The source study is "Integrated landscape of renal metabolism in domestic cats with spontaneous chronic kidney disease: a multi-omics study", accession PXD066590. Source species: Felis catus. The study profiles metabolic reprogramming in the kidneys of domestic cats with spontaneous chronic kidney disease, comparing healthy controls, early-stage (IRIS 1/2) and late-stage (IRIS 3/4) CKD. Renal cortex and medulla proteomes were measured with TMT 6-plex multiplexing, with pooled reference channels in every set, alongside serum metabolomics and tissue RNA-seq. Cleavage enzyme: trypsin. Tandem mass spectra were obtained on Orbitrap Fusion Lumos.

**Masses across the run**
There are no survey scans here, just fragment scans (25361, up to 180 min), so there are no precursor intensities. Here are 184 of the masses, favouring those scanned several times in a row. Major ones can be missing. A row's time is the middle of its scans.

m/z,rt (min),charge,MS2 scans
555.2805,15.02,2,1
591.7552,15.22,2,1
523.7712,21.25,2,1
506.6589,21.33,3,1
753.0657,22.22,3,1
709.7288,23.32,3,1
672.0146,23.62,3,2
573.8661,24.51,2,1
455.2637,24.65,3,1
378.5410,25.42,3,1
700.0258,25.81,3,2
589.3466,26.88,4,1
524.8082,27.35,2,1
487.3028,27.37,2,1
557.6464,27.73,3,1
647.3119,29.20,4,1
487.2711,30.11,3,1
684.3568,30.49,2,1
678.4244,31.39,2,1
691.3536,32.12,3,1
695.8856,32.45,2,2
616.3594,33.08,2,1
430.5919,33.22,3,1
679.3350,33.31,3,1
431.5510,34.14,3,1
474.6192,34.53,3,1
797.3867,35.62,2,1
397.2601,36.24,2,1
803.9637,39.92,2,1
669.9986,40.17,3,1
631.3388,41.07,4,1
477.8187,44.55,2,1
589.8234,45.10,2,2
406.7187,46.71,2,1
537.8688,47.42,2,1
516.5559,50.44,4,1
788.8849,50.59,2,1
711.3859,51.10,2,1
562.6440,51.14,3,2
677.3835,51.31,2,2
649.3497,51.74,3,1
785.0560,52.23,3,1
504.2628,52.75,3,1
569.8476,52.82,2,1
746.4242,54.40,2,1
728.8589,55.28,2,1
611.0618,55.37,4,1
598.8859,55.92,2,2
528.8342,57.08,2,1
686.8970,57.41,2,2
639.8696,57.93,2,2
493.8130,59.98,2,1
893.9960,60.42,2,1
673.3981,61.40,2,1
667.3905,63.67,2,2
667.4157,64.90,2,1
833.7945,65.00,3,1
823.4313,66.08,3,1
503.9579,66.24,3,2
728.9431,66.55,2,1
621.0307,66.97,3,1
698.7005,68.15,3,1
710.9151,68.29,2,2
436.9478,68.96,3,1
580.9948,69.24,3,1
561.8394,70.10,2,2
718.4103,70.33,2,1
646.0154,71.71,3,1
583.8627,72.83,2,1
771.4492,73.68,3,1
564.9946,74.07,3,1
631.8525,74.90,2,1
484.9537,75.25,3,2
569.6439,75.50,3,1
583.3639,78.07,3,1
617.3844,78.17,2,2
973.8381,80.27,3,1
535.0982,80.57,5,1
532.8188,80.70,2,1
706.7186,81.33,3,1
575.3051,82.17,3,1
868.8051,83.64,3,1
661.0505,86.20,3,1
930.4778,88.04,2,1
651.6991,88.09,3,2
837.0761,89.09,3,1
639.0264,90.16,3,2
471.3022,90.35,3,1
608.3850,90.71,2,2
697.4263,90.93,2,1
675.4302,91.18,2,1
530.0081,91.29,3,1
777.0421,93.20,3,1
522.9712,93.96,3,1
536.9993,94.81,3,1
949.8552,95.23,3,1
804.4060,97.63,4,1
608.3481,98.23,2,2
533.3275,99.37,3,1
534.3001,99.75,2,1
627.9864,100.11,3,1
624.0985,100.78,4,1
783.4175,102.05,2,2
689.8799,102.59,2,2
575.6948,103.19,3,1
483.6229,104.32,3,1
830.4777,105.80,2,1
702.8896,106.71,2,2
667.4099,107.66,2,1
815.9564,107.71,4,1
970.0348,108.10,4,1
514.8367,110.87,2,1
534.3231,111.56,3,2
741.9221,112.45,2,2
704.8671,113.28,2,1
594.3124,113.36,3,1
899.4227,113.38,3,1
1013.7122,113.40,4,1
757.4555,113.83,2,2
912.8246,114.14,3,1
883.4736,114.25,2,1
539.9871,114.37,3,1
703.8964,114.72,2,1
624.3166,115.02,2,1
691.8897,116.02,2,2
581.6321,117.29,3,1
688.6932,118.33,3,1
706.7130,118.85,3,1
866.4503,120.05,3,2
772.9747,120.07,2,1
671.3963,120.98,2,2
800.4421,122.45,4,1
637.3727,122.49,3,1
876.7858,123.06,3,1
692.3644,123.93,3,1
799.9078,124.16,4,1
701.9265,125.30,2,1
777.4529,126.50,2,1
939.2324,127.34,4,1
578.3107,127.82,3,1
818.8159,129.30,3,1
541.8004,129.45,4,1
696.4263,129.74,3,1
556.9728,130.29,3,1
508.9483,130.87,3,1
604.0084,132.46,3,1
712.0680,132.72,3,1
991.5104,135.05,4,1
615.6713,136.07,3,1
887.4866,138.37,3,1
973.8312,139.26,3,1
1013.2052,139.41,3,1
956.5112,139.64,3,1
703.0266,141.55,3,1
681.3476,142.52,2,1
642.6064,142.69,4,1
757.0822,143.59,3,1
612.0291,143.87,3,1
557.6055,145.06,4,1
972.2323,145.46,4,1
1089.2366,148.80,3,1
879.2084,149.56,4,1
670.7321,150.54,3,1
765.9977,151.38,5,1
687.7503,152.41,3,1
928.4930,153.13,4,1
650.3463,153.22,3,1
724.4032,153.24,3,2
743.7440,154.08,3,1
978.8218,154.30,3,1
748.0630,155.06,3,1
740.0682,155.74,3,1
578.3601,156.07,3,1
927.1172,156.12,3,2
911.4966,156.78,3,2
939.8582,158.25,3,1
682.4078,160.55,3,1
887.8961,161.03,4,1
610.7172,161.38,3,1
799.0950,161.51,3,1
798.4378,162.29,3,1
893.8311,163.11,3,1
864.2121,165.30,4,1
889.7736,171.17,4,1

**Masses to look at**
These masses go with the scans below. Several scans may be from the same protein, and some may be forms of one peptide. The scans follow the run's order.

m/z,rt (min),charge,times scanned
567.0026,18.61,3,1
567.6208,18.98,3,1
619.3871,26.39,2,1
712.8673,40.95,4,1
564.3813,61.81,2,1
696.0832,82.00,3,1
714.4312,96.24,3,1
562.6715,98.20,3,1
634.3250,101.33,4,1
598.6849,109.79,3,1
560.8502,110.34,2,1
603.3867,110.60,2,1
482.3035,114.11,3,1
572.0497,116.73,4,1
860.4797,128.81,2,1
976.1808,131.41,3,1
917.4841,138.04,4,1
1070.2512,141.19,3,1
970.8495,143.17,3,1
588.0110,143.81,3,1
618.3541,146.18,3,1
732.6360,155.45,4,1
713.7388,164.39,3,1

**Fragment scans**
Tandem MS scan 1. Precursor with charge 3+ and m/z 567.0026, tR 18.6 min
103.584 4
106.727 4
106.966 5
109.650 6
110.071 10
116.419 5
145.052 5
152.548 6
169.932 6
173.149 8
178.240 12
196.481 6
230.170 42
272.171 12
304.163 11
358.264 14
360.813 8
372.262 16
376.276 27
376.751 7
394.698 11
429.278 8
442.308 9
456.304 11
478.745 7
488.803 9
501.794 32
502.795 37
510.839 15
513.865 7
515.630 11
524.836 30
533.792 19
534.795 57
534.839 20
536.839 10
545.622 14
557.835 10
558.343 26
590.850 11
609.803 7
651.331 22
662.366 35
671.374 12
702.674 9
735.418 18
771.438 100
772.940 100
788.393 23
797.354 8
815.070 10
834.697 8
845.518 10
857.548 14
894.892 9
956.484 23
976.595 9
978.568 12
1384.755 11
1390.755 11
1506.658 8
Fragment matches:
* 376.276 = y1 +K(tmt)
* 651.331 = y3 +C(cam)D
* 788.393 = y4 +H
* 394.698 = y4 2+
* 956.484 = y6 +PA
* 478.745 = y6 2+
* 372.262 = b3 2+ +(tmt)-GVK(tmt)
* 456.304 = b5 2+ +PA
* 524.836 = b6 2+ +H
* 662.366 = b8 2+ +C(cam)D
* 358.264 = a2
* 110.071 = H immonium
* 230.170 = intact tag
Putative peptide: (tmt)-GVK(tmt)PAHC(cam)DK(tmt)
Certainty: very high, 98%
From: Ketimine reductase mu-crystallin (CRYM, A0ABI7YTM2)

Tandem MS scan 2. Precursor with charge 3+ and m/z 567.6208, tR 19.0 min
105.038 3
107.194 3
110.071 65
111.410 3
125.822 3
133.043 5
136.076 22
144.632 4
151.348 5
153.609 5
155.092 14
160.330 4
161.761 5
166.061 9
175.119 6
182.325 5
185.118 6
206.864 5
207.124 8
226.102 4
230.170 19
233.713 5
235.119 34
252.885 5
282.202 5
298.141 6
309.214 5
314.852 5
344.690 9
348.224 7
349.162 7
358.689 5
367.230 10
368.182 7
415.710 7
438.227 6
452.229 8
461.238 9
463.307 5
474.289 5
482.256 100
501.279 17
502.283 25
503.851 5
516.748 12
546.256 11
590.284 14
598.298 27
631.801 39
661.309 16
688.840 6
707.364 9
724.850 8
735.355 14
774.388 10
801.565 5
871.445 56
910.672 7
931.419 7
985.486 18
Fragment matches:
* 175.119 = y1 +R
* 501.279 = y5
* 661.309 = y6 +C(cam)
* 774.388 = y7 +L
* 871.445 = y8 +P
* 985.486 = y9 +N
* 367.230 = b1 +(tmt)-H
* 482.256 = b2 +D
* 358.689 = b4 2+ +PH
* 415.710 = b5 2+ +N
* 207.124 = int. PH-CO
* 235.119 = int. PH
* 349.162 = int. PHN
* 110.071 = H immonium
* 133.043 = C(cam) immonium
* 230.170 = intact tag
Putative peptide: (tmt)-HDPHNPLC(cam)PGATR
Certainty: very high, 99%
From: UDP-glucose--hexose-1-phosphate uridylyltransferase (GALT, A0ABI7XJB3)

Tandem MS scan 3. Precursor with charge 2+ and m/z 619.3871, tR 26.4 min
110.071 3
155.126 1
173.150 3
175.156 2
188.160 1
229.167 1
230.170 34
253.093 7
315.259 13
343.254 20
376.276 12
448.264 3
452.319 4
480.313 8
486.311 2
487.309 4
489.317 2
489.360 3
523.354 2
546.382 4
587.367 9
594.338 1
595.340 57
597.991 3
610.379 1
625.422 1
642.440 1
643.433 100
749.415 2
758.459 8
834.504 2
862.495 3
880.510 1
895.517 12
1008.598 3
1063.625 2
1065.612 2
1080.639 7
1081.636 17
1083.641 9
Fragment matches:
* 376.276 = y1 +K(tmt)
* 643.433 = y4 +AVP
* 758.459 = y5 +D
* 895.517 = y6 +H
* 448.264 = y6 2+
* 343.254 = b1 +(tmt)-L
* 480.313 = b2 +H
* 595.340 = b3 +D
* 862.495 = b6 +AVP
* 625.422 = y4-H2O
* 315.259 = a1
* 452.319 = a2
* 834.504 = a6
* 610.379 = precursor-H2O 2+
* 253.093 = int. HD
* 110.071 = H immonium
* 230.170 = intact tag
Putative peptide: (tmt)-LHDAVPK(tmt)
Certainty: low, 40%

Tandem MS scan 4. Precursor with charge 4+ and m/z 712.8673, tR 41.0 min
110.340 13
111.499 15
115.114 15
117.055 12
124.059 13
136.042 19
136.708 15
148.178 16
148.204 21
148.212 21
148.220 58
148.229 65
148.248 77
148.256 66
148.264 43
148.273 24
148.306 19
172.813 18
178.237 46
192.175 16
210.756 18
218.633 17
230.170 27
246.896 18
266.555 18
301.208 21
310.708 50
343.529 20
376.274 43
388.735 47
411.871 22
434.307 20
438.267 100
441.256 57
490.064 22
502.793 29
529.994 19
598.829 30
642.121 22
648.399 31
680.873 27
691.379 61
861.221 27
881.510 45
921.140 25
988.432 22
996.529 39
Fragment matches:
* 376.274 = y1 +K(tmt)
* 881.510 = y6
* 441.256 = y6 2+
* 996.529 = y7 +D
* 598.829 = y9 2+ +SI
* 301.208 = b1 +(tmt)-A
* 438.267 = b2 +H
* 648.399 = b4 +PL
* 388.735 = b5 2+ +Q
* 502.793 = b7 2+ +LD
* 230.170 = intact tag
Putative peptide: (tmt)-AHPLQLDSSSDASNSIDGPDHVK(tmt)
Certainty: high, 90%
From: Trafficking protein particle complex 8 (TRAPPC8, A0ABI7XRT9)

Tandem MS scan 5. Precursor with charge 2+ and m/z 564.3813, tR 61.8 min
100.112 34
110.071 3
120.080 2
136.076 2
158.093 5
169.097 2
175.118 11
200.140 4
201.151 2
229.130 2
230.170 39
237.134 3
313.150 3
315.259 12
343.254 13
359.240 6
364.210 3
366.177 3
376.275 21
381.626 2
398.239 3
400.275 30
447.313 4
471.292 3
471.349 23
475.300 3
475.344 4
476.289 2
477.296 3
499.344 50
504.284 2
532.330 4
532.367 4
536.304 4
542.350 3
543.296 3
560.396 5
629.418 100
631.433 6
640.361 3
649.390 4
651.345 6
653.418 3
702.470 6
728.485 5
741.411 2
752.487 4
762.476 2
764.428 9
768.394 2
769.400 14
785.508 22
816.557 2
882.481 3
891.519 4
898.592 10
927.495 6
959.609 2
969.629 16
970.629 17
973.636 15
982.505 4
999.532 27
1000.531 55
Fragment matches:
* 376.275 = y1 +K(tmt)
* 475.344 = y2 +V
* 532.367 = y3 +G
* 629.418 = y4 +P
* 728.485 = y5 +V
* 785.508 = y6 +G
* 343.254 = b1 +(tmt)-I
* 400.275 = b2 +G
* 499.344 = b3 +V
* 653.418 = b5 +PG
* 752.487 = b6 +V
* 315.259 = a1
* 471.349 = a3
* 230.170 = intact tag
Putative peptide: (tmt)-IGVPGVK(tmt)
Certainty: very high, 99%
From: PDZ domain-containing protein (AHNAK, A0ABI8ARC1)

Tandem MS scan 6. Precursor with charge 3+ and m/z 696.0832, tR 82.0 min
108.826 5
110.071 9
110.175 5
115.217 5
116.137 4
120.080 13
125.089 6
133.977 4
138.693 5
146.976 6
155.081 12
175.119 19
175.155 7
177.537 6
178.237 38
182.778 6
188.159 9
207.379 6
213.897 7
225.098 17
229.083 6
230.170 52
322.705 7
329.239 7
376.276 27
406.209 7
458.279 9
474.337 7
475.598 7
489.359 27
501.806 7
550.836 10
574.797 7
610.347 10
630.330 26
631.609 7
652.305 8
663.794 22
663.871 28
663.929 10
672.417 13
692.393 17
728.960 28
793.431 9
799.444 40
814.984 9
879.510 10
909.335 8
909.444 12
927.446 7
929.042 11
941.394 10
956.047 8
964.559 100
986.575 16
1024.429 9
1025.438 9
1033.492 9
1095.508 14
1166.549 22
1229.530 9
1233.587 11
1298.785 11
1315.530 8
Fragment matches:
* 376.276 = y1 +K(tmt)
* 489.359 = y2 +I
* 986.575 = y7
* 672.417 = y8 2+ +K(tmt)
* 728.960 = y9 2+ +L
* 814.984 = y11 2+ +GD
* 879.510 = y12 2+ +E
* 329.239 = b1 +(tmt)-V
* 458.279 = b2 +E
* 630.330 = b4 +GD
* 550.836 = b6 2+ +LK(tmt)
* 692.393 = b9 2+ +GPE
* 799.444 = b11 2+ +VD
* 230.170 = intact tag
Putative peptide: (tmt)-VEGDLK(tmt)GPEVDIK(tmt)
Certainty: very high, 99%
From: PDZ domain-containing protein (AHNAK, A0ABI8ARC1)

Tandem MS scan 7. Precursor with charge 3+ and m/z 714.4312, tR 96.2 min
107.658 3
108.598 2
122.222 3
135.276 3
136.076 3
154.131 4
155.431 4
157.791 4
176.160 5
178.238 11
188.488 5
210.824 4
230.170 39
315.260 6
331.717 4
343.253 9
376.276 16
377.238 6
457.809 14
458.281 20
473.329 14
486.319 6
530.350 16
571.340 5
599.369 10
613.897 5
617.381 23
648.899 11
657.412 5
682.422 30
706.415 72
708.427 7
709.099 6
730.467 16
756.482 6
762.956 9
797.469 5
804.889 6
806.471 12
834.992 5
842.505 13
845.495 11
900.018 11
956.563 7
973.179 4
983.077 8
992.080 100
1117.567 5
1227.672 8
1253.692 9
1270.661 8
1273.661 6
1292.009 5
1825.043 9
Fragment matches:
* 376.276 = y1 +K(tmt)
* 473.329 = y2 +P
* 530.350 = y3 +G
* 617.381 = y4 +S
* 730.467 = y5 +I
* 845.495 = y6 +D
* 1227.672 = y10
* 842.505 = y12 2+ +VK(tmt)
* 900.018 = y13 2+ +D
* 343.253 = b1 +(tmt)-L
* 458.281 = b2 +D
* 457.809 = b4 2+ +VK(tmt)
* 486.319 = b5 2+ +G
* 599.369 = b7 2+ +PE
* 648.899 = b8 2+ +V
* 706.415 = b9 2+ +D
* 762.956 = b10 2+ +I
* 806.471 = b11 2+ +S
* 834.992 = b12 2+ +G
* 797.469 = b11-H2O 2+
* 315.260 = a1
* 708.427 = precursor-H2O 3+
* 230.170 = intact tag
Putative peptide: (tmt)-LDVK(tmt)GPEVDISGPK(tmt)
Certainty: very high, 99%
From: PDZ domain-containing protein (AHNAK, A0ABI8ARC1)

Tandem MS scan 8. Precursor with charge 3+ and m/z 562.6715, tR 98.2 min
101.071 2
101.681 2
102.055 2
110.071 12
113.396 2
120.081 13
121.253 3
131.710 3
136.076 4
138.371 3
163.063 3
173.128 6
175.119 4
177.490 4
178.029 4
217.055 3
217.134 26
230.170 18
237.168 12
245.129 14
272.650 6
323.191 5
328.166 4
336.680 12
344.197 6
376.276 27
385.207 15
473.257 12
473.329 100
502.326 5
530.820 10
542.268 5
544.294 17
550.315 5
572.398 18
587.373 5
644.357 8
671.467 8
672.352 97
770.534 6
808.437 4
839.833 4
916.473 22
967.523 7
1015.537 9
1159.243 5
Fragment matches:
* 376.276 = y1 +K(tmt)
* 473.329 = y2 +P
* 237.168 = y2 2+
* 572.398 = y3 +V
* 671.467 = y4 +V
* 770.534 = y5 +V
* 473.257 = b2 +(tmt)-EN
* 544.294 = b3 +A
* 672.352 = b4 +Q
* 916.473 = b6 +PF
* 1015.537 = b7 +V
* 644.357 = a4
* 217.134 = int. PF-CO
* 245.129 = int. PF
* 344.197 = int. PFV
* 101.071 = Q immonium
* 102.055 = E immonium
* 120.081 = F immonium
* 230.170 = intact tag
Putative peptide: (tmt)-ENAQPFVVVPK(tmt)
Certainty: very high, 99%
From: Niban 1/2/3 domain-containing protein (NIBAN1, A0ABI7WMA9)

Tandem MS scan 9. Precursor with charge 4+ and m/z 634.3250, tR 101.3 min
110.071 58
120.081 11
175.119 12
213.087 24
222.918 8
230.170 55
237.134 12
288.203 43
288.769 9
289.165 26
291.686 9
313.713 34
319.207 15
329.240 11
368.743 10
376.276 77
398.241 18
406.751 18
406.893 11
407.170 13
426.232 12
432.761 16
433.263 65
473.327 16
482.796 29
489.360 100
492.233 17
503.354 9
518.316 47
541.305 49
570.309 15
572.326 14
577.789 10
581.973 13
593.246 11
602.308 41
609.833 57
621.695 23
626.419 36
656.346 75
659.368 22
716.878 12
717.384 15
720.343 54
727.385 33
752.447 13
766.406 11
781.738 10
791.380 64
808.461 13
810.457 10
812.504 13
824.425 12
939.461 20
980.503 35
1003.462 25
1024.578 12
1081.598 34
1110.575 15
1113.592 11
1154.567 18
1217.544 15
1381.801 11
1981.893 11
Fragment matches:
* 376.276 = y1 +K(tmt)
* 489.360 = y2 +L
* 626.419 = y3 +H
* 313.713 = y3 2+
* 812.504 = y4 +W
* 406.751 = y4 2+
* 1024.578 = y6 +PD
* 1081.598 = y7 +G
* 541.305 = y7 2+
* 609.833 = y8 2+ +H
* 406.893 = y8 3+
* 659.368 = y9 2+ +V
* 716.878 = y10 2+ +D
* 581.973 = y13 3+ +PDV
* 492.233 = b2 +(tmt)-M(ox)D
* 720.343 = b4 +ID
* 791.380 = b5 +A
* 1003.462 = b7 +PD
* 398.241 = y4-NH3 2+
* 656.346 = b4-CH4SO
* 727.385 = b5-CH4SO
* 939.461 = b7-CH4SO
* 213.087 = int. PD
* 237.134 = int. VH
* 407.170 = int. HGPD
* 110.071 = H immonium
* 230.170 = intact tag
* 717.384 = y10 2+ iso1
Putative peptide: (tmt)-M(ox)DIDAPDVDVHGPDWHLK(tmt)
Certainty: very high, 99%
From: PDZ domain-containing protein (AHNAK, A0ABI8ARC1)

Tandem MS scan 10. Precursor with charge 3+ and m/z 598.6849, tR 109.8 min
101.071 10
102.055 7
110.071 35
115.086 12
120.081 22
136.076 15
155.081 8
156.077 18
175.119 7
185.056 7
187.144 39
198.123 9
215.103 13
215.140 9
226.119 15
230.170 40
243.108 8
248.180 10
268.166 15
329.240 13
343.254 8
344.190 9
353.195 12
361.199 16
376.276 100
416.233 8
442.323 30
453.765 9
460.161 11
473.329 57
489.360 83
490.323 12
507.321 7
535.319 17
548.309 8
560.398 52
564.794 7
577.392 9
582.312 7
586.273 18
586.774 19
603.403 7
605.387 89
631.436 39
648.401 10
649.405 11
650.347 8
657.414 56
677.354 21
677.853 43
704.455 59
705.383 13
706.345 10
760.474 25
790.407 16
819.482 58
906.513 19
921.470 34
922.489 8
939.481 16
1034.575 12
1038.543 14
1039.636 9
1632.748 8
Fragment matches:
* 376.276 = y1 +K(tmt)
* 489.360 = y2 +L
* 560.398 = y3 +A
* 631.436 = y4 +A
* 760.474 = y5 +E
* 329.240 = b1 +(tmt)-V
* 442.323 = b2 +L
* 605.387 = b3 +Y
* 704.455 = b4 +V
* 819.482 = b5 +D
* 906.513 = b6 +S
* 1034.575 = b7 +Q
* 577.392 = a3
* 215.103 = int. VD
* 101.071 = Q immonium
* 102.055 = E immonium
* 136.076 = Y immonium
* 230.170 = intact tag
Putative peptide: (tmt)-VLYVDSQEAALK(tmt)
Certainty: very high, 99%
From: Ketimine reductase mu-crystallin (CRYM, A0ABI7YTM2)

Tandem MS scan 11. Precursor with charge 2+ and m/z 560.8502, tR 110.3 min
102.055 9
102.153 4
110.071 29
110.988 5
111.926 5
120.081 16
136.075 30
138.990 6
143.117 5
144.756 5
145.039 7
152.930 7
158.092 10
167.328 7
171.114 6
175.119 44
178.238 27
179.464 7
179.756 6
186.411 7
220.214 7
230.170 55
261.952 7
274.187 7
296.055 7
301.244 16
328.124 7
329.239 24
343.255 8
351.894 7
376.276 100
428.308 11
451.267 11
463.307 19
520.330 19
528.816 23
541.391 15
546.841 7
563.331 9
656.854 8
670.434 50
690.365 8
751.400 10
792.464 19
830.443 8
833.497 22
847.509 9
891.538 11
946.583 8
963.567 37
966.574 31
Fragment matches:
* 175.119 = y1 +R
* 451.267 = y3 +YL
* 792.464 = y6 +VLE
* 329.239 = b1 +(tmt)-V
* 428.308 = b2 +V
* 541.391 = b3 +L
* 670.434 = b4 +E
* 833.497 = b5 +Y
* 946.583 = b6 +L
* 158.092 = y1-NH3
* 301.244 = a1
* 102.055 = E immonium
* 136.075 = Y immonium
* 230.170 = intact tag
Putative peptide: (tmt)-VVLEYLR
Certainty: very high, 99%
From: Exocyst complex component 3 (EXOC3, A0ABI7VQD9)

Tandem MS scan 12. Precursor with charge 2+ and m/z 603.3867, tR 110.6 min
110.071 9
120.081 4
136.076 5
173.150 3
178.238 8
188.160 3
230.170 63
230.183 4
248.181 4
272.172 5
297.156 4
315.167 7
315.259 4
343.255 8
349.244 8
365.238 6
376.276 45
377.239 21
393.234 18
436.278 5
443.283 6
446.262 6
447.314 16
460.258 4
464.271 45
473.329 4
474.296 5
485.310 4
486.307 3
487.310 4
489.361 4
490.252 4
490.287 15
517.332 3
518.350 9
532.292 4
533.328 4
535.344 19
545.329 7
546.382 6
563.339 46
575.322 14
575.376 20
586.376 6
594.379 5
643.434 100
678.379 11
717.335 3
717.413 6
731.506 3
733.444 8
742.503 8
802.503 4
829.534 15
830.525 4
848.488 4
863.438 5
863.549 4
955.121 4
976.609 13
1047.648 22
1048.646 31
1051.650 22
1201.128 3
Fragment matches:
* 376.276 = y1 +K(tmt)
* 489.361 = y2 +L
* 546.382 = y3 +G
* 643.434 = y4 +P
* 742.503 = y5 +V
* 829.534 = y6 +S
* 377.239 = b1 +(tmt)-F
* 464.271 = b2 +S
* 563.339 = b3 +V
* 717.413 = b5 +PG
* 446.262 = b2-H2O
* 545.329 = b3-H2O
* 349.244 = a1
* 436.278 = a2
* 535.344 = a3
* 594.379 = precursor-H2O 2+
* 120.081 = F immonium
* 230.170 = intact tag
Putative peptide: (tmt)-FSVPGLK(tmt)
Certainty: very high, 99%
From: PDZ domain-containing protein (AHNAK, A0ABI8ARC1)

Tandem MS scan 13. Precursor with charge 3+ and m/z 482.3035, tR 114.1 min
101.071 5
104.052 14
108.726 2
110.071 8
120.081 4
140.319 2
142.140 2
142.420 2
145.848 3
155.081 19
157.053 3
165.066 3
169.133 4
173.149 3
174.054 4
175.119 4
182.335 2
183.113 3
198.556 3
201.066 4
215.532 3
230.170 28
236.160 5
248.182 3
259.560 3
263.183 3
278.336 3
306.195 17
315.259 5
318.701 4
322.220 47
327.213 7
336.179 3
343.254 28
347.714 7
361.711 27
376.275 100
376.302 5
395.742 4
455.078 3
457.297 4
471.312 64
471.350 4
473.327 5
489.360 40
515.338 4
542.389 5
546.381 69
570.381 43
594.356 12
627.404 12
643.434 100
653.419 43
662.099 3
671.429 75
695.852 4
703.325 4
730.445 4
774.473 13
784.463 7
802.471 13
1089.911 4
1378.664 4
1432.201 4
Fragment matches:
* 376.275 = y1 +K(tmt)
* 489.360 = y2 +I
* 546.381 = y3 +G
* 643.434 = y4 +P
* 322.220 = y4 2+
* 774.473 = y5 +M
* 343.254 = b1 +(tmt)-L
* 471.312 = b2 +Q
* 570.381 = b3 +V
* 671.429 = b4 +T
* 802.471 = b5 +M
* 471.350 = y2-H2O
* 653.419 = b4-H2O
* 784.463 = b5-H2O
* 315.259 = a1
* 542.389 = a3
* 155.081 = int. PG
* 101.071 = Q immonium
* 104.052 = M immonium
* 230.170 = intact tag
Putative peptide: (tmt)-LQVTMPGIK(tmt)
Certainty: very high, 99%
From: PDZ domain-containing protein (AHNAK, A0ABI8ARC1)

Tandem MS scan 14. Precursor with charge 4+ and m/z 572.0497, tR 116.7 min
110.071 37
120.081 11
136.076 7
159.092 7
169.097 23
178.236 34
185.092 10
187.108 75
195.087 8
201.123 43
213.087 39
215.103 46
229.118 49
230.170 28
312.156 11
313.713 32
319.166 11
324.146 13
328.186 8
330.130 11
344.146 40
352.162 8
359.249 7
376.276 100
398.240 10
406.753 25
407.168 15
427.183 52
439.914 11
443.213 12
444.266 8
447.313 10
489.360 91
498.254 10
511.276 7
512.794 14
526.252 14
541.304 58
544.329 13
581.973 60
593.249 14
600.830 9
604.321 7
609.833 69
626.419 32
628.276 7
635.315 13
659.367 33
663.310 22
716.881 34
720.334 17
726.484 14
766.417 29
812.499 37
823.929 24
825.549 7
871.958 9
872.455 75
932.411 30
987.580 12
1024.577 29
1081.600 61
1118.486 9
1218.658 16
Fragment matches:
* 376.276 = y1 +K(tmt)
* 489.360 = y2 +L
* 626.419 = y3 +H
* 313.713 = y3 2+
* 812.499 = y4 +W
* 406.753 = y4 2+
* 1024.577 = y6 +PD
* 512.794 = y6 2+
* 1081.600 = y7 +G
* 541.304 = y7 2+
* 1218.658 = y8 +H
* 609.833 = y8 2+
* 659.367 = y9 2+ +V
* 439.914 = y9 3+
* 716.881 = y10 2+ +D
* 766.417 = y11 2+ +V
* 511.276 = y11 3+
* 823.929 = y12 2+ +D
* 872.455 = y13 2+ +P
* 581.973 = y13 3+
* 215.103 = b2 +VD
* 328.186 = b3 +I
* 443.213 = b4 +D
* 359.249 = y1-NH3
* 398.240 = y4-NH3 2+
* 600.830 = y8-H2O 2+
* 187.108 = a2
* 185.092 = int. PD-CO
* 195.087 = int. HG
* 201.123 = int. DI-CO
* 213.087 = int. PD
* 229.118 = int. DI
* 312.156 = int. DVP
* 324.146 = int. WH
* 330.130 = int. DVD
* 344.146 = int. DID
* 352.162 = int. DVH
* 407.168 = int. HGPD
* 427.183 = int. DVPD
* 526.252 = int. PDVDV
* 663.310 = int. PDVDVH
* 110.071 = H immonium
* 159.092 = W immonium
* 230.170 = intact tag
Putative peptide: VDIDVPDVDVHGPDWHLK(tmt)
Certainty: very high, 99%
From: PDZ domain-containing protein (AHNAK, A0ABI8ARC1)

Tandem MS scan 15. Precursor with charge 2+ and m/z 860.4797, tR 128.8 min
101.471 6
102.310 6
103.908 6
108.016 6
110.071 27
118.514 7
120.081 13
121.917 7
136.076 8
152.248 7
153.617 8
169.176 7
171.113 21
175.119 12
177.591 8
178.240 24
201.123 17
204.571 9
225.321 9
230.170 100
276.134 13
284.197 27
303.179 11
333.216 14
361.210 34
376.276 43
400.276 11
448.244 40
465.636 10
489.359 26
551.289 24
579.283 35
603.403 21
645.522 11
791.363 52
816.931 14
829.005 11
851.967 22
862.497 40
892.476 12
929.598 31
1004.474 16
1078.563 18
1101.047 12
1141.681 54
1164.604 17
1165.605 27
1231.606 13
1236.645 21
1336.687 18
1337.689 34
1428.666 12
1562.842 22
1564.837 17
Fragment matches:
* 376.276 = y1 +K(tmt)
* 489.359 = y2 +L
* 603.403 = y3 +N
* 929.598 = y6 +VNL
* 1141.681 = y8 +PD
* 361.210 = b1 +(tmt)-M
* 448.244 = b2 +S
* 579.283 = b3 +M
* 791.363 = b5 +PD
* 1004.474 = b7 +VN
* 1231.606 = b9 +LN
* 333.216 = a1
* 551.289 = a3
* 851.967 = precursor-NH3 2+
* 230.170 = intact tag
Putative peptide: (tmt)-MSMPDVNLNLK(tmt)
Certainty: very high, 99%
From: PDZ domain-containing protein (AHNAK, A0ABI8ARC1)

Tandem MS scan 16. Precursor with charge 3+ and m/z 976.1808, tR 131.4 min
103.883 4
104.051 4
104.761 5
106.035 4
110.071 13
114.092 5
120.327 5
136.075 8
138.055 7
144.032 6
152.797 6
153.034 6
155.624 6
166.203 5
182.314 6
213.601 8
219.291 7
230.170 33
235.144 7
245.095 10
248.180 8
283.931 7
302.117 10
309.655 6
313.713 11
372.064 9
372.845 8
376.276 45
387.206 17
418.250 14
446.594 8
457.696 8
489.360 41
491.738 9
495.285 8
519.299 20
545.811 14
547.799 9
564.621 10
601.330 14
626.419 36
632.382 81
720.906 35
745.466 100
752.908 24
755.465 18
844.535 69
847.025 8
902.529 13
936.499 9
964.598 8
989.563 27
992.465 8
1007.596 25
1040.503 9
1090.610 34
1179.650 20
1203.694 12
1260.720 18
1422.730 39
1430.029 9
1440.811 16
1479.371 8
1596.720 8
Fragment matches:
* 376.276 = y1 +K(tmt)
* 489.360 = y2 +L
* 626.419 = y3 +H
* 313.713 = y3 2+
* 755.465 = y4 +E
* 902.529 = y5 +F
* 989.563 = y6 +S
* 495.285 = y6 2+
* 1090.610 = y7 +T
* 545.811 = y7 2+
* 1203.694 = y8 +L
* 1260.720 = y9 +G
* 752.908 = y11 2+ +PM(ox)
* 418.250 = b2 +(tmt)-TS
* 519.299 = b3 +T
* 632.382 = b4 +L
* 745.466 = b5 +I
* 844.535 = b6 +V
* 1007.596 = b7 +Y
* 1179.650 = b9 +GD
* 1422.730 = b11 +QD
* 1440.811 = y11-CH4SO
* 720.906 = y11-CH4SO 2+
* 245.095 = int. PM(ox)
* 302.117 = int. PM(ox)G
* 104.051 = M immonium
* 110.071 = H immonium
* 136.075 = Y immonium
* 230.170 = intact tag
Putative peptide: (tmt)-TSTLIVYGDQDPM(ox)GLTSFEHLK(tmt)
Certainty: very high, 99%
From: Putative protein-lysine deacylase ABHD14B (ABHD14B, A0ABI8A1N4)

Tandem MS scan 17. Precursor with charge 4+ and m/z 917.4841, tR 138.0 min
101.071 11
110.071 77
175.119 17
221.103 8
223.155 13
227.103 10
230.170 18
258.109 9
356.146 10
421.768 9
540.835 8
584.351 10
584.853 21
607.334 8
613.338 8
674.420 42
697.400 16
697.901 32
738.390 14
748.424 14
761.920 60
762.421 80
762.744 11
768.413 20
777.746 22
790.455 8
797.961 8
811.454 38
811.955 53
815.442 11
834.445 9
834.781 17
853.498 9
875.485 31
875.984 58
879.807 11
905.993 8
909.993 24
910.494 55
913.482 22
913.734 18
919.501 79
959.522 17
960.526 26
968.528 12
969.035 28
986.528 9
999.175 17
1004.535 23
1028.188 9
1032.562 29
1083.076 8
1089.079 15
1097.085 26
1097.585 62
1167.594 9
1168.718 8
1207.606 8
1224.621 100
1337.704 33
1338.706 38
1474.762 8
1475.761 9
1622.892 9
Fragment matches:
* 175.119 = y1 +R
* 674.420 = y6
* 1004.535 = y9 +QSD
* 1167.594 = y10 +Y
* 1224.621 = y11 +G
* 1337.704 = y12 +L
* 1474.762 = y13 +H
* 1028.188 = y27 3+
* 540.835 = b7 2+
* 584.351 = b8 2+ +S
* 697.400 = b10 2+ +PE
* 761.920 = b11 2+ +E
* 811.454 = b12 2+ +V
* 875.485 = b13 2+ +Q
* 968.528 = b15 2+ +SV
* 1032.562 = b16 2+ +Q
* 1097.085 = b17 2+ +E
* 986.528 = y9-H2O
* 1207.606 = y11-NH3
* 853.498 = b5-NH3
* 909.993 = b14-H2O 2+
* 910.494 = b14-NH3 2+
* 959.522 = b15-H2O 2+
* 227.103 = int. EP
* 258.109 = int. QE
* 356.146 = int. PEE
* 101.071 = Q immonium
* 110.071 = H immonium
* 230.170 = intact tag
* 762.421 = b11 2+ iso1
* 811.955 = b12 2+ iso1
* 875.984 = b13 2+ iso1
* 969.035 = b15 2+ iso1
* 1097.585 = b17 2+ iso1
* 1338.706 = y12 iso1
* 1475.761 = y13 iso1
Putative peptide: (tmt)-ELLREPLSPEEVQSVQEHLGYQSDSLLSVR
Certainty: very high, 99%
From: Anamorsin (CIAPIN1, A0ABI7VW82)

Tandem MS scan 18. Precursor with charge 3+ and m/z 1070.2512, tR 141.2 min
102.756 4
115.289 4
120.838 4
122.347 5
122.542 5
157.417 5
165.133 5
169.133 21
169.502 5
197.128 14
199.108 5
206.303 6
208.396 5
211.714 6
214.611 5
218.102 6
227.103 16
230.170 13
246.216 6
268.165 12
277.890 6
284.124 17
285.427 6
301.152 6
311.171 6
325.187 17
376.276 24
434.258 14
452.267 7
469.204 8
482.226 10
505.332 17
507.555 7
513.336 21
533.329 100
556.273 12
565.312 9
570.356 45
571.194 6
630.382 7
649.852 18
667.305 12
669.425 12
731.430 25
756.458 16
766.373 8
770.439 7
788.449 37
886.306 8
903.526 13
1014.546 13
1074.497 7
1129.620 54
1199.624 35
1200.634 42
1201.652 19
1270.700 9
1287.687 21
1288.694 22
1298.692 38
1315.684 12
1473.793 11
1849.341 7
Fragment matches:
* 376.276 = y1 +K(tmt)
* 513.336 = y2 +H
* 570.356 = y3 +G
* 669.425 = y4 +V
* 756.458 = y5 +S
* 903.526 = y6 +F
* 452.267 = y6 2+
* 1129.620 = y8 +PE
* 565.312 = y8 2+
* 1287.687 = y10 +SA
* 1473.793 = y12 +SV
* 434.258 = b2 +(tmt)-FG
* 533.329 = b3 +V
* 630.382 = b4 +P
* 731.430 = b5 +T
* 788.449 = b6 +G
* 1014.546 = b8 +PE
* 1199.624 = b10 +GQ
* 1298.692 = b11 +V
* 770.439 = b6-H2O
* 505.332 = a3
* 1270.700 = a11
* 169.133 = int. VP-CO
* 197.128 = int. VP
* 199.108 = int. PT
* 227.103 = int. PE
* 268.165 = int. PVA
* 284.124 = int. GPE
* 325.187 = int. QVP
* 482.226 = int. PTGPE
* 230.170 = intact tag
* 1200.634 = b10 iso1
* 1288.694 = y10 iso1
Putative peptide: (tmt)-FGVPTGPEGQVPVAGLSVSAPEFSVGHK(tmt)
Certainty: very high, 99%
From: PDZ domain-containing protein (AHNAK, A0ABI8ARC1)

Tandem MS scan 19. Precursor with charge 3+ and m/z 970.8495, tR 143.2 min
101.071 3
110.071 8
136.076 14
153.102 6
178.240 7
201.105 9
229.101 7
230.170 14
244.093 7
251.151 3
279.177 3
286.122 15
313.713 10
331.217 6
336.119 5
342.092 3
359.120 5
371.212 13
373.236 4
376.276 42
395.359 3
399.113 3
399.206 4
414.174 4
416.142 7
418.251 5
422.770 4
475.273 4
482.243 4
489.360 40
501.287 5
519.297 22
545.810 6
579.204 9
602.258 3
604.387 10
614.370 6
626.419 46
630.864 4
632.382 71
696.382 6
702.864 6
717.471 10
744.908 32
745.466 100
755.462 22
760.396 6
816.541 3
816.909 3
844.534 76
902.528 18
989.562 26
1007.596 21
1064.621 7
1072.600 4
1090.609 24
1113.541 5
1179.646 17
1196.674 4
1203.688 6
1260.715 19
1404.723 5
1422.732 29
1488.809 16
Relative to scan 16, the neutral mass is about 15.99 Da lighter. Shared peaks include that scan's y3 2+, y4, y5, y6, y7, y7 2+, y8 and y9. Shifted by that mass, divided by the ion's charge: that scan's y11 2+ to 744.908.
Fragment matches:
* 376.276 = y1 +K(tmt)
* 489.360 = y2 +L
* 626.419 = y3 +H
* 313.713 = y3 2+
* 755.462 = y4 +E
* 902.528 = y5 +F
* 989.562 = y6 +S
* 1090.609 = y7 +T
* 545.810 = y7 2+
* 1203.688 = y8 +L
* 1260.715 = y9 +G
* 630.864 = y9 2+
* 696.382 = y10 2+ +M
* 1488.809 = y11 +P
* 744.908 = y11 2+
* 331.217 = b1 +(tmt)-T
* 418.251 = b2 +S
* 519.297 = b3 +T
* 632.382 = b4 +L
* 745.466 = b5 +I
* 844.534 = b6 +V
* 1007.596 = b7 +Y
* 1064.621 = b8 +G
* 1179.646 = b9 +D
* 1422.732 = b11 +QD
* 1072.600 = y7-H2O
* 501.287 = b3-H2O
* 614.370 = b4-H2O
* 1404.723 = b11-H2O
* 604.387 = a4
* 717.471 = a5
* 816.541 = a6
* 201.105 = int. PM-CO
* 229.101 = int. PM
* 244.093 = int. DQ
* 251.151 = int. HL
* 286.122 = int. PMG
* 336.119 = int. YGD
* 359.120 = int. DQD
* 399.206 = int. PMGL
* 414.174 = int. FEH
* 416.142 = int. GDQD
* 101.071 = Q immonium
* 110.071 = H immonium
* 136.076 = Y immonium
* 230.170 = intact tag
Putative peptide: (tmt)-TSTLIVYGDQDPMGLTSFEHLK(tmt)
Certainty: very high, 99%
From: Putative protein-lysine deacylase ABHD14B (ABHD14B, A0ABI8A1N4)

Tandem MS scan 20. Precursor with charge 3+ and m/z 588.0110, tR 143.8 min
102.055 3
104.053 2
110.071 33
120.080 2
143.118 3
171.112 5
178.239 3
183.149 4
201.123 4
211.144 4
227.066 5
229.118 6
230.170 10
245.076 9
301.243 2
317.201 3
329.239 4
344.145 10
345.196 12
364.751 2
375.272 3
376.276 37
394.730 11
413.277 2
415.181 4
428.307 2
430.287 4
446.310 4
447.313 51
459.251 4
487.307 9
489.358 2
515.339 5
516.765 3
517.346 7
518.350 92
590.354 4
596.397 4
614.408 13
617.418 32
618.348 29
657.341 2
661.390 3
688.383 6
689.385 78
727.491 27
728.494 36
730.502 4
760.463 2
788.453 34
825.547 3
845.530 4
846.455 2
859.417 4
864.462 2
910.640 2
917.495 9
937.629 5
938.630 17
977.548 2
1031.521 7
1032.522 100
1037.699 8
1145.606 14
Fragment matches:
* 376.276 = y1 +K(tmt)
* 447.313 = y2 +A
* 518.350 = y3 +A
* 617.418 = y4 +V
* 730.502 = y5 +L
* 845.530 = y6 +D
* 317.201 = b1 +(tmt)-S
* 430.287 = b2 +L
* 487.307 = b3 +G
* 618.348 = b4 +M
* 689.385 = b5 +A
* 788.453 = b6 +V
* 917.495 = b7 +E
* 1032.522 = b8 +D
* 1145.606 = b9 +L
* 590.354 = a4
* 661.390 = a5
* 760.463 = a6
* 143.118 = int. LG-CO
* 171.112 = int. LG
* 201.123 = int. VE-CO
* 227.066 = int. ED-H2O
* 229.118 = int. VE
* 245.076 = int. ED
* 344.145 = int. VED
* 415.181 = int. AVED
* 102.055 = E immonium
* 104.053 = M immonium
* 230.170 = intact tag
Putative peptide: (tmt)-SLGMAVEDLVAAK(tmt)
Certainty: very high, 99%
From: Ketimine reductase mu-crystallin (CRYM, A0ABI7YTM2)

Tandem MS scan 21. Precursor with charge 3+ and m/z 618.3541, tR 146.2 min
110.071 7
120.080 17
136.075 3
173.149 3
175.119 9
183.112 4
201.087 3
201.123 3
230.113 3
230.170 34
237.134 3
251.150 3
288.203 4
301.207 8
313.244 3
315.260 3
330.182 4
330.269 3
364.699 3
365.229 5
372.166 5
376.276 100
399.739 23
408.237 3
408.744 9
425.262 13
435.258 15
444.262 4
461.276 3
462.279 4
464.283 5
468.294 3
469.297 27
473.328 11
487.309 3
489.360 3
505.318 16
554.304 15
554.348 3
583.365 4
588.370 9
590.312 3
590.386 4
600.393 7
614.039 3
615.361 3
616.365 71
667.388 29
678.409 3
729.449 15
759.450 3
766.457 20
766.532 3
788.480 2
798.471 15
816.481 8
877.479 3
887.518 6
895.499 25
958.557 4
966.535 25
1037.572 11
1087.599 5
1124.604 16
Fragment matches:
* 175.119 = y1 +R
* 288.203 = y2 +L
* 425.262 = y3 +H
* 554.304 = y4 +E
* 667.388 = y5 +L
* 766.457 = y6 +V
* 895.499 = y7 +E
* 966.535 = y8 +A
* 1037.572 = y9 +A
* 1124.604 = y10 +S
* 301.207 = b1 +(tmt)-A
* 469.297 = b3 +PA
* 616.365 = b4 +F
* 729.449 = b5 +L
* 816.481 = b6 +S
* 887.518 = b7 +A
* 958.557 = b8 +A
* 1087.599 = b9 +E
* 408.237 = y3-NH3
* 798.471 = b6-H2O
* 588.370 = a4
* 183.112 = int. LS-H2O
* 201.087 = int. AE
* 201.123 = int. LS
* 230.113 = int. SAA
* 251.150 = int. HL
* 110.071 = H immonium
* 120.080 = F immonium
* 230.170 = intact tag
Putative peptide: (tmt)-APAFLSAAEVLEHLR
Certainty: very high, 99%
From: Ketimine reductase mu-crystallin (CRYM, A0ABI7YTM2)

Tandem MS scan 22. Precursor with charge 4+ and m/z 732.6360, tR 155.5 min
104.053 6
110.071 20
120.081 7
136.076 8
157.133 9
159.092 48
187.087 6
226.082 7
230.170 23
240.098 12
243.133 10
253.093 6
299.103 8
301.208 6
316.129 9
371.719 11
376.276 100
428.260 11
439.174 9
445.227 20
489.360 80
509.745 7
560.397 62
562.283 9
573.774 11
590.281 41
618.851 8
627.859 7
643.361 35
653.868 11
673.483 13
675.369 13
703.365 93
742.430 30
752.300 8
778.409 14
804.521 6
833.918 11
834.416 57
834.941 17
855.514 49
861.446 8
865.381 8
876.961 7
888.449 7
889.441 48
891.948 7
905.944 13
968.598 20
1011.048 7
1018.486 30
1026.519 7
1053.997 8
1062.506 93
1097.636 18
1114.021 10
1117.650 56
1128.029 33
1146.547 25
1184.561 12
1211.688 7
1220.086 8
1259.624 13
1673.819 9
Fragment matches:
* 376.276 = y1 +K(tmt)
* 489.360 = y2 +L
* 560.397 = y3 +A
* 673.483 = y4 +L
* 804.521 = y5 +M
* 1117.650 = y8 +PTD
* 627.859 = y9 2+ +H
* 778.409 = y11 2+ +WD
* 301.208 = b1 +(tmt)-A
* 590.281 = b3 +C(cam)E
* 703.365 = b4 +L
* 889.441 = b5 +W
* 1018.486 = b6 +E
* 1146.547 = b7 +Q
* 1259.624 = b8 +I
* 1673.819 = b11 +LWD
* 905.944 = b12 2+ +H
* 1062.506 = b15 2+ +PTD
* 1128.029 = b16 2+ +M
* 1184.561 = b17 2+ +L
* 1220.086 = b18 2+ +A
* 618.851 = y9-H2O 2+
* 1011.048 = y15-H2O 2+
* 1053.997 = b15-NH3 2+
* 562.283 = a3
* 675.369 = a4
* 861.446 = a5
* 243.133 = int. EL
* 253.093 = int. DH
* 316.129 = int. WE
* 439.174 = int. WDH
* 104.053 = M immonium
* 110.071 = H immonium
* 159.092 = W immonium
* 230.170 = intact tag
Putative peptide: (tmt)-AC(cam)ELWEQILWDHPTDMLALK(tmt)
Certainty: very high, 99%
From: Tetratricopeptide repeat protein 38 (TTC38, A0ABI8A2Z4)

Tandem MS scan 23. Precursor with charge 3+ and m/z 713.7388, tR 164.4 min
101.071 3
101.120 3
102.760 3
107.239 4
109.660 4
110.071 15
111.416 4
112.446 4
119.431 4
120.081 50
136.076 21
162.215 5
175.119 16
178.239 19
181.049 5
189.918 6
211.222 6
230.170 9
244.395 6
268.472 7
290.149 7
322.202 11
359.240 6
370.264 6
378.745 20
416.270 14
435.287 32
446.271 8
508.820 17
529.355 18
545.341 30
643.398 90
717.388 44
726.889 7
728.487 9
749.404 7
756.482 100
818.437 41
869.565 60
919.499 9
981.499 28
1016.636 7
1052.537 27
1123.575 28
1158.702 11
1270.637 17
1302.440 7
Fragment matches:
* 175.119 = y1 +R
* 359.240 = y3 +AL
* 446.271 = y4 +S
* 545.341 = y5 +V
* 717.388 = y7 +GD
* 818.437 = y8 +T
* 981.499 = y9 +Y
* 1052.537 = y10 +A
* 1123.575 = y11 +A
* 1270.637 = y12 +F
* 416.270 = b2 +(tmt)-SV
* 529.355 = b3 +I
* 643.398 = b4 +N
* 756.482 = b5 +L
* 869.565 = b6 +L
* 1016.636 = b7 +F
* 1158.702 = b9 +AA
* 728.487 = a5
* 290.149 = int. FAA
* 120.081 = F immonium
* 136.076 = Y immonium
* 230.170 = intact tag
Putative peptide: (tmt)-SVINLLFAAYTGDVSALR
Certainty: very high, 99%
From: glutaminase (GLS, A0ABI7ZHV7)

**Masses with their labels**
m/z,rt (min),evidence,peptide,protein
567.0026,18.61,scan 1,(tmt)-GVK(tmt)PAHC(cam)DK(tmt),CRYM
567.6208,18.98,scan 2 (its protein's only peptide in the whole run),(tmt)-HDPHNPLC(cam)PGATR,GALT (rests on one peptide)
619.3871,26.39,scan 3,(tmt)-LHDAVPK(tmt) (only a guess),-
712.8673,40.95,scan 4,(tmt)-AHPLQLDSSSDASNSIDGPDHVK(tmt),TRAPPC8
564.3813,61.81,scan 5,(tmt)-IGVPGVK(tmt),AHNAK
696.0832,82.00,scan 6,(tmt)-VEGDLK(tmt)GPEVDIK(tmt),AHNAK
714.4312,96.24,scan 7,(tmt)-LDVK(tmt)GPEVDISGPK(tmt),AHNAK
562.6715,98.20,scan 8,(tmt)-ENAQPFVVVPK(tmt),NIBAN1
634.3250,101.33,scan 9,(tmt)-M(ox)DIDAPDVDVHGPDWHLK(tmt),AHNAK
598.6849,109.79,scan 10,(tmt)-VLYVDSQEAALK(tmt),CRYM
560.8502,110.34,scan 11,(tmt)-VVLEYLR,EXOC3
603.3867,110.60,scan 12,(tmt)-FSVPGLK(tmt),AHNAK
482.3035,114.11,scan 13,(tmt)-LQVTMPGIK(tmt),AHNAK
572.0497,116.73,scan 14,VDIDVPDVDVHGPDWHLK(tmt),AHNAK
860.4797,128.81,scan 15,(tmt)-MSMPDVNLNLK(tmt),AHNAK
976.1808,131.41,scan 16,(tmt)-TSTLIVYGDQDPM(ox)GLTSFEHLK(tmt),ABHD14B
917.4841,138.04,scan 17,(tmt)-ELLREPLSPEEVQSVQEHLGYQSDSLLSVR,CIAPIN1
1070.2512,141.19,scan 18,(tmt)-FGVPTGPEGQVPVAGLSVSAPEFSVGHK(tmt),AHNAK
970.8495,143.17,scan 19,(tmt)-TSTLIVYGDQDPMGLTSFEHLK(tmt),ABHD14B
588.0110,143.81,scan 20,(tmt)-SLGMAVEDLVAAK(tmt),CRYM
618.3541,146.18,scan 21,(tmt)-APAFLSAAEVLEHLR,CRYM
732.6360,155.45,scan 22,(tmt)-AC(cam)ELWEQILWDHPTDMLALK(tmt),TTC38
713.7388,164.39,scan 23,(tmt)-SVINLLFAAYTGDVSALR,GLS

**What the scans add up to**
- Scans 1, 10, 20 and 21: 4 peptides of Ketimine reductase mu-crystallin (CRYM, A0ABI7YTM2). These scans cover residues 4-18, 245-256, 278-286 and 292-304 of its 314 residues.
- Scans 5, 6, 7, 9, 12, 13, 14, 15 and 18: 9 peptides of PDZ domain-containing protein (AHNAK, A0ABI8ARC1). These scans cover residues 246-254, 316-343, 729-746, 755-761, 1321-1331, 2591-2603, 3314-3327, 4157-4174 and 5100-5106 of its 5751 residues.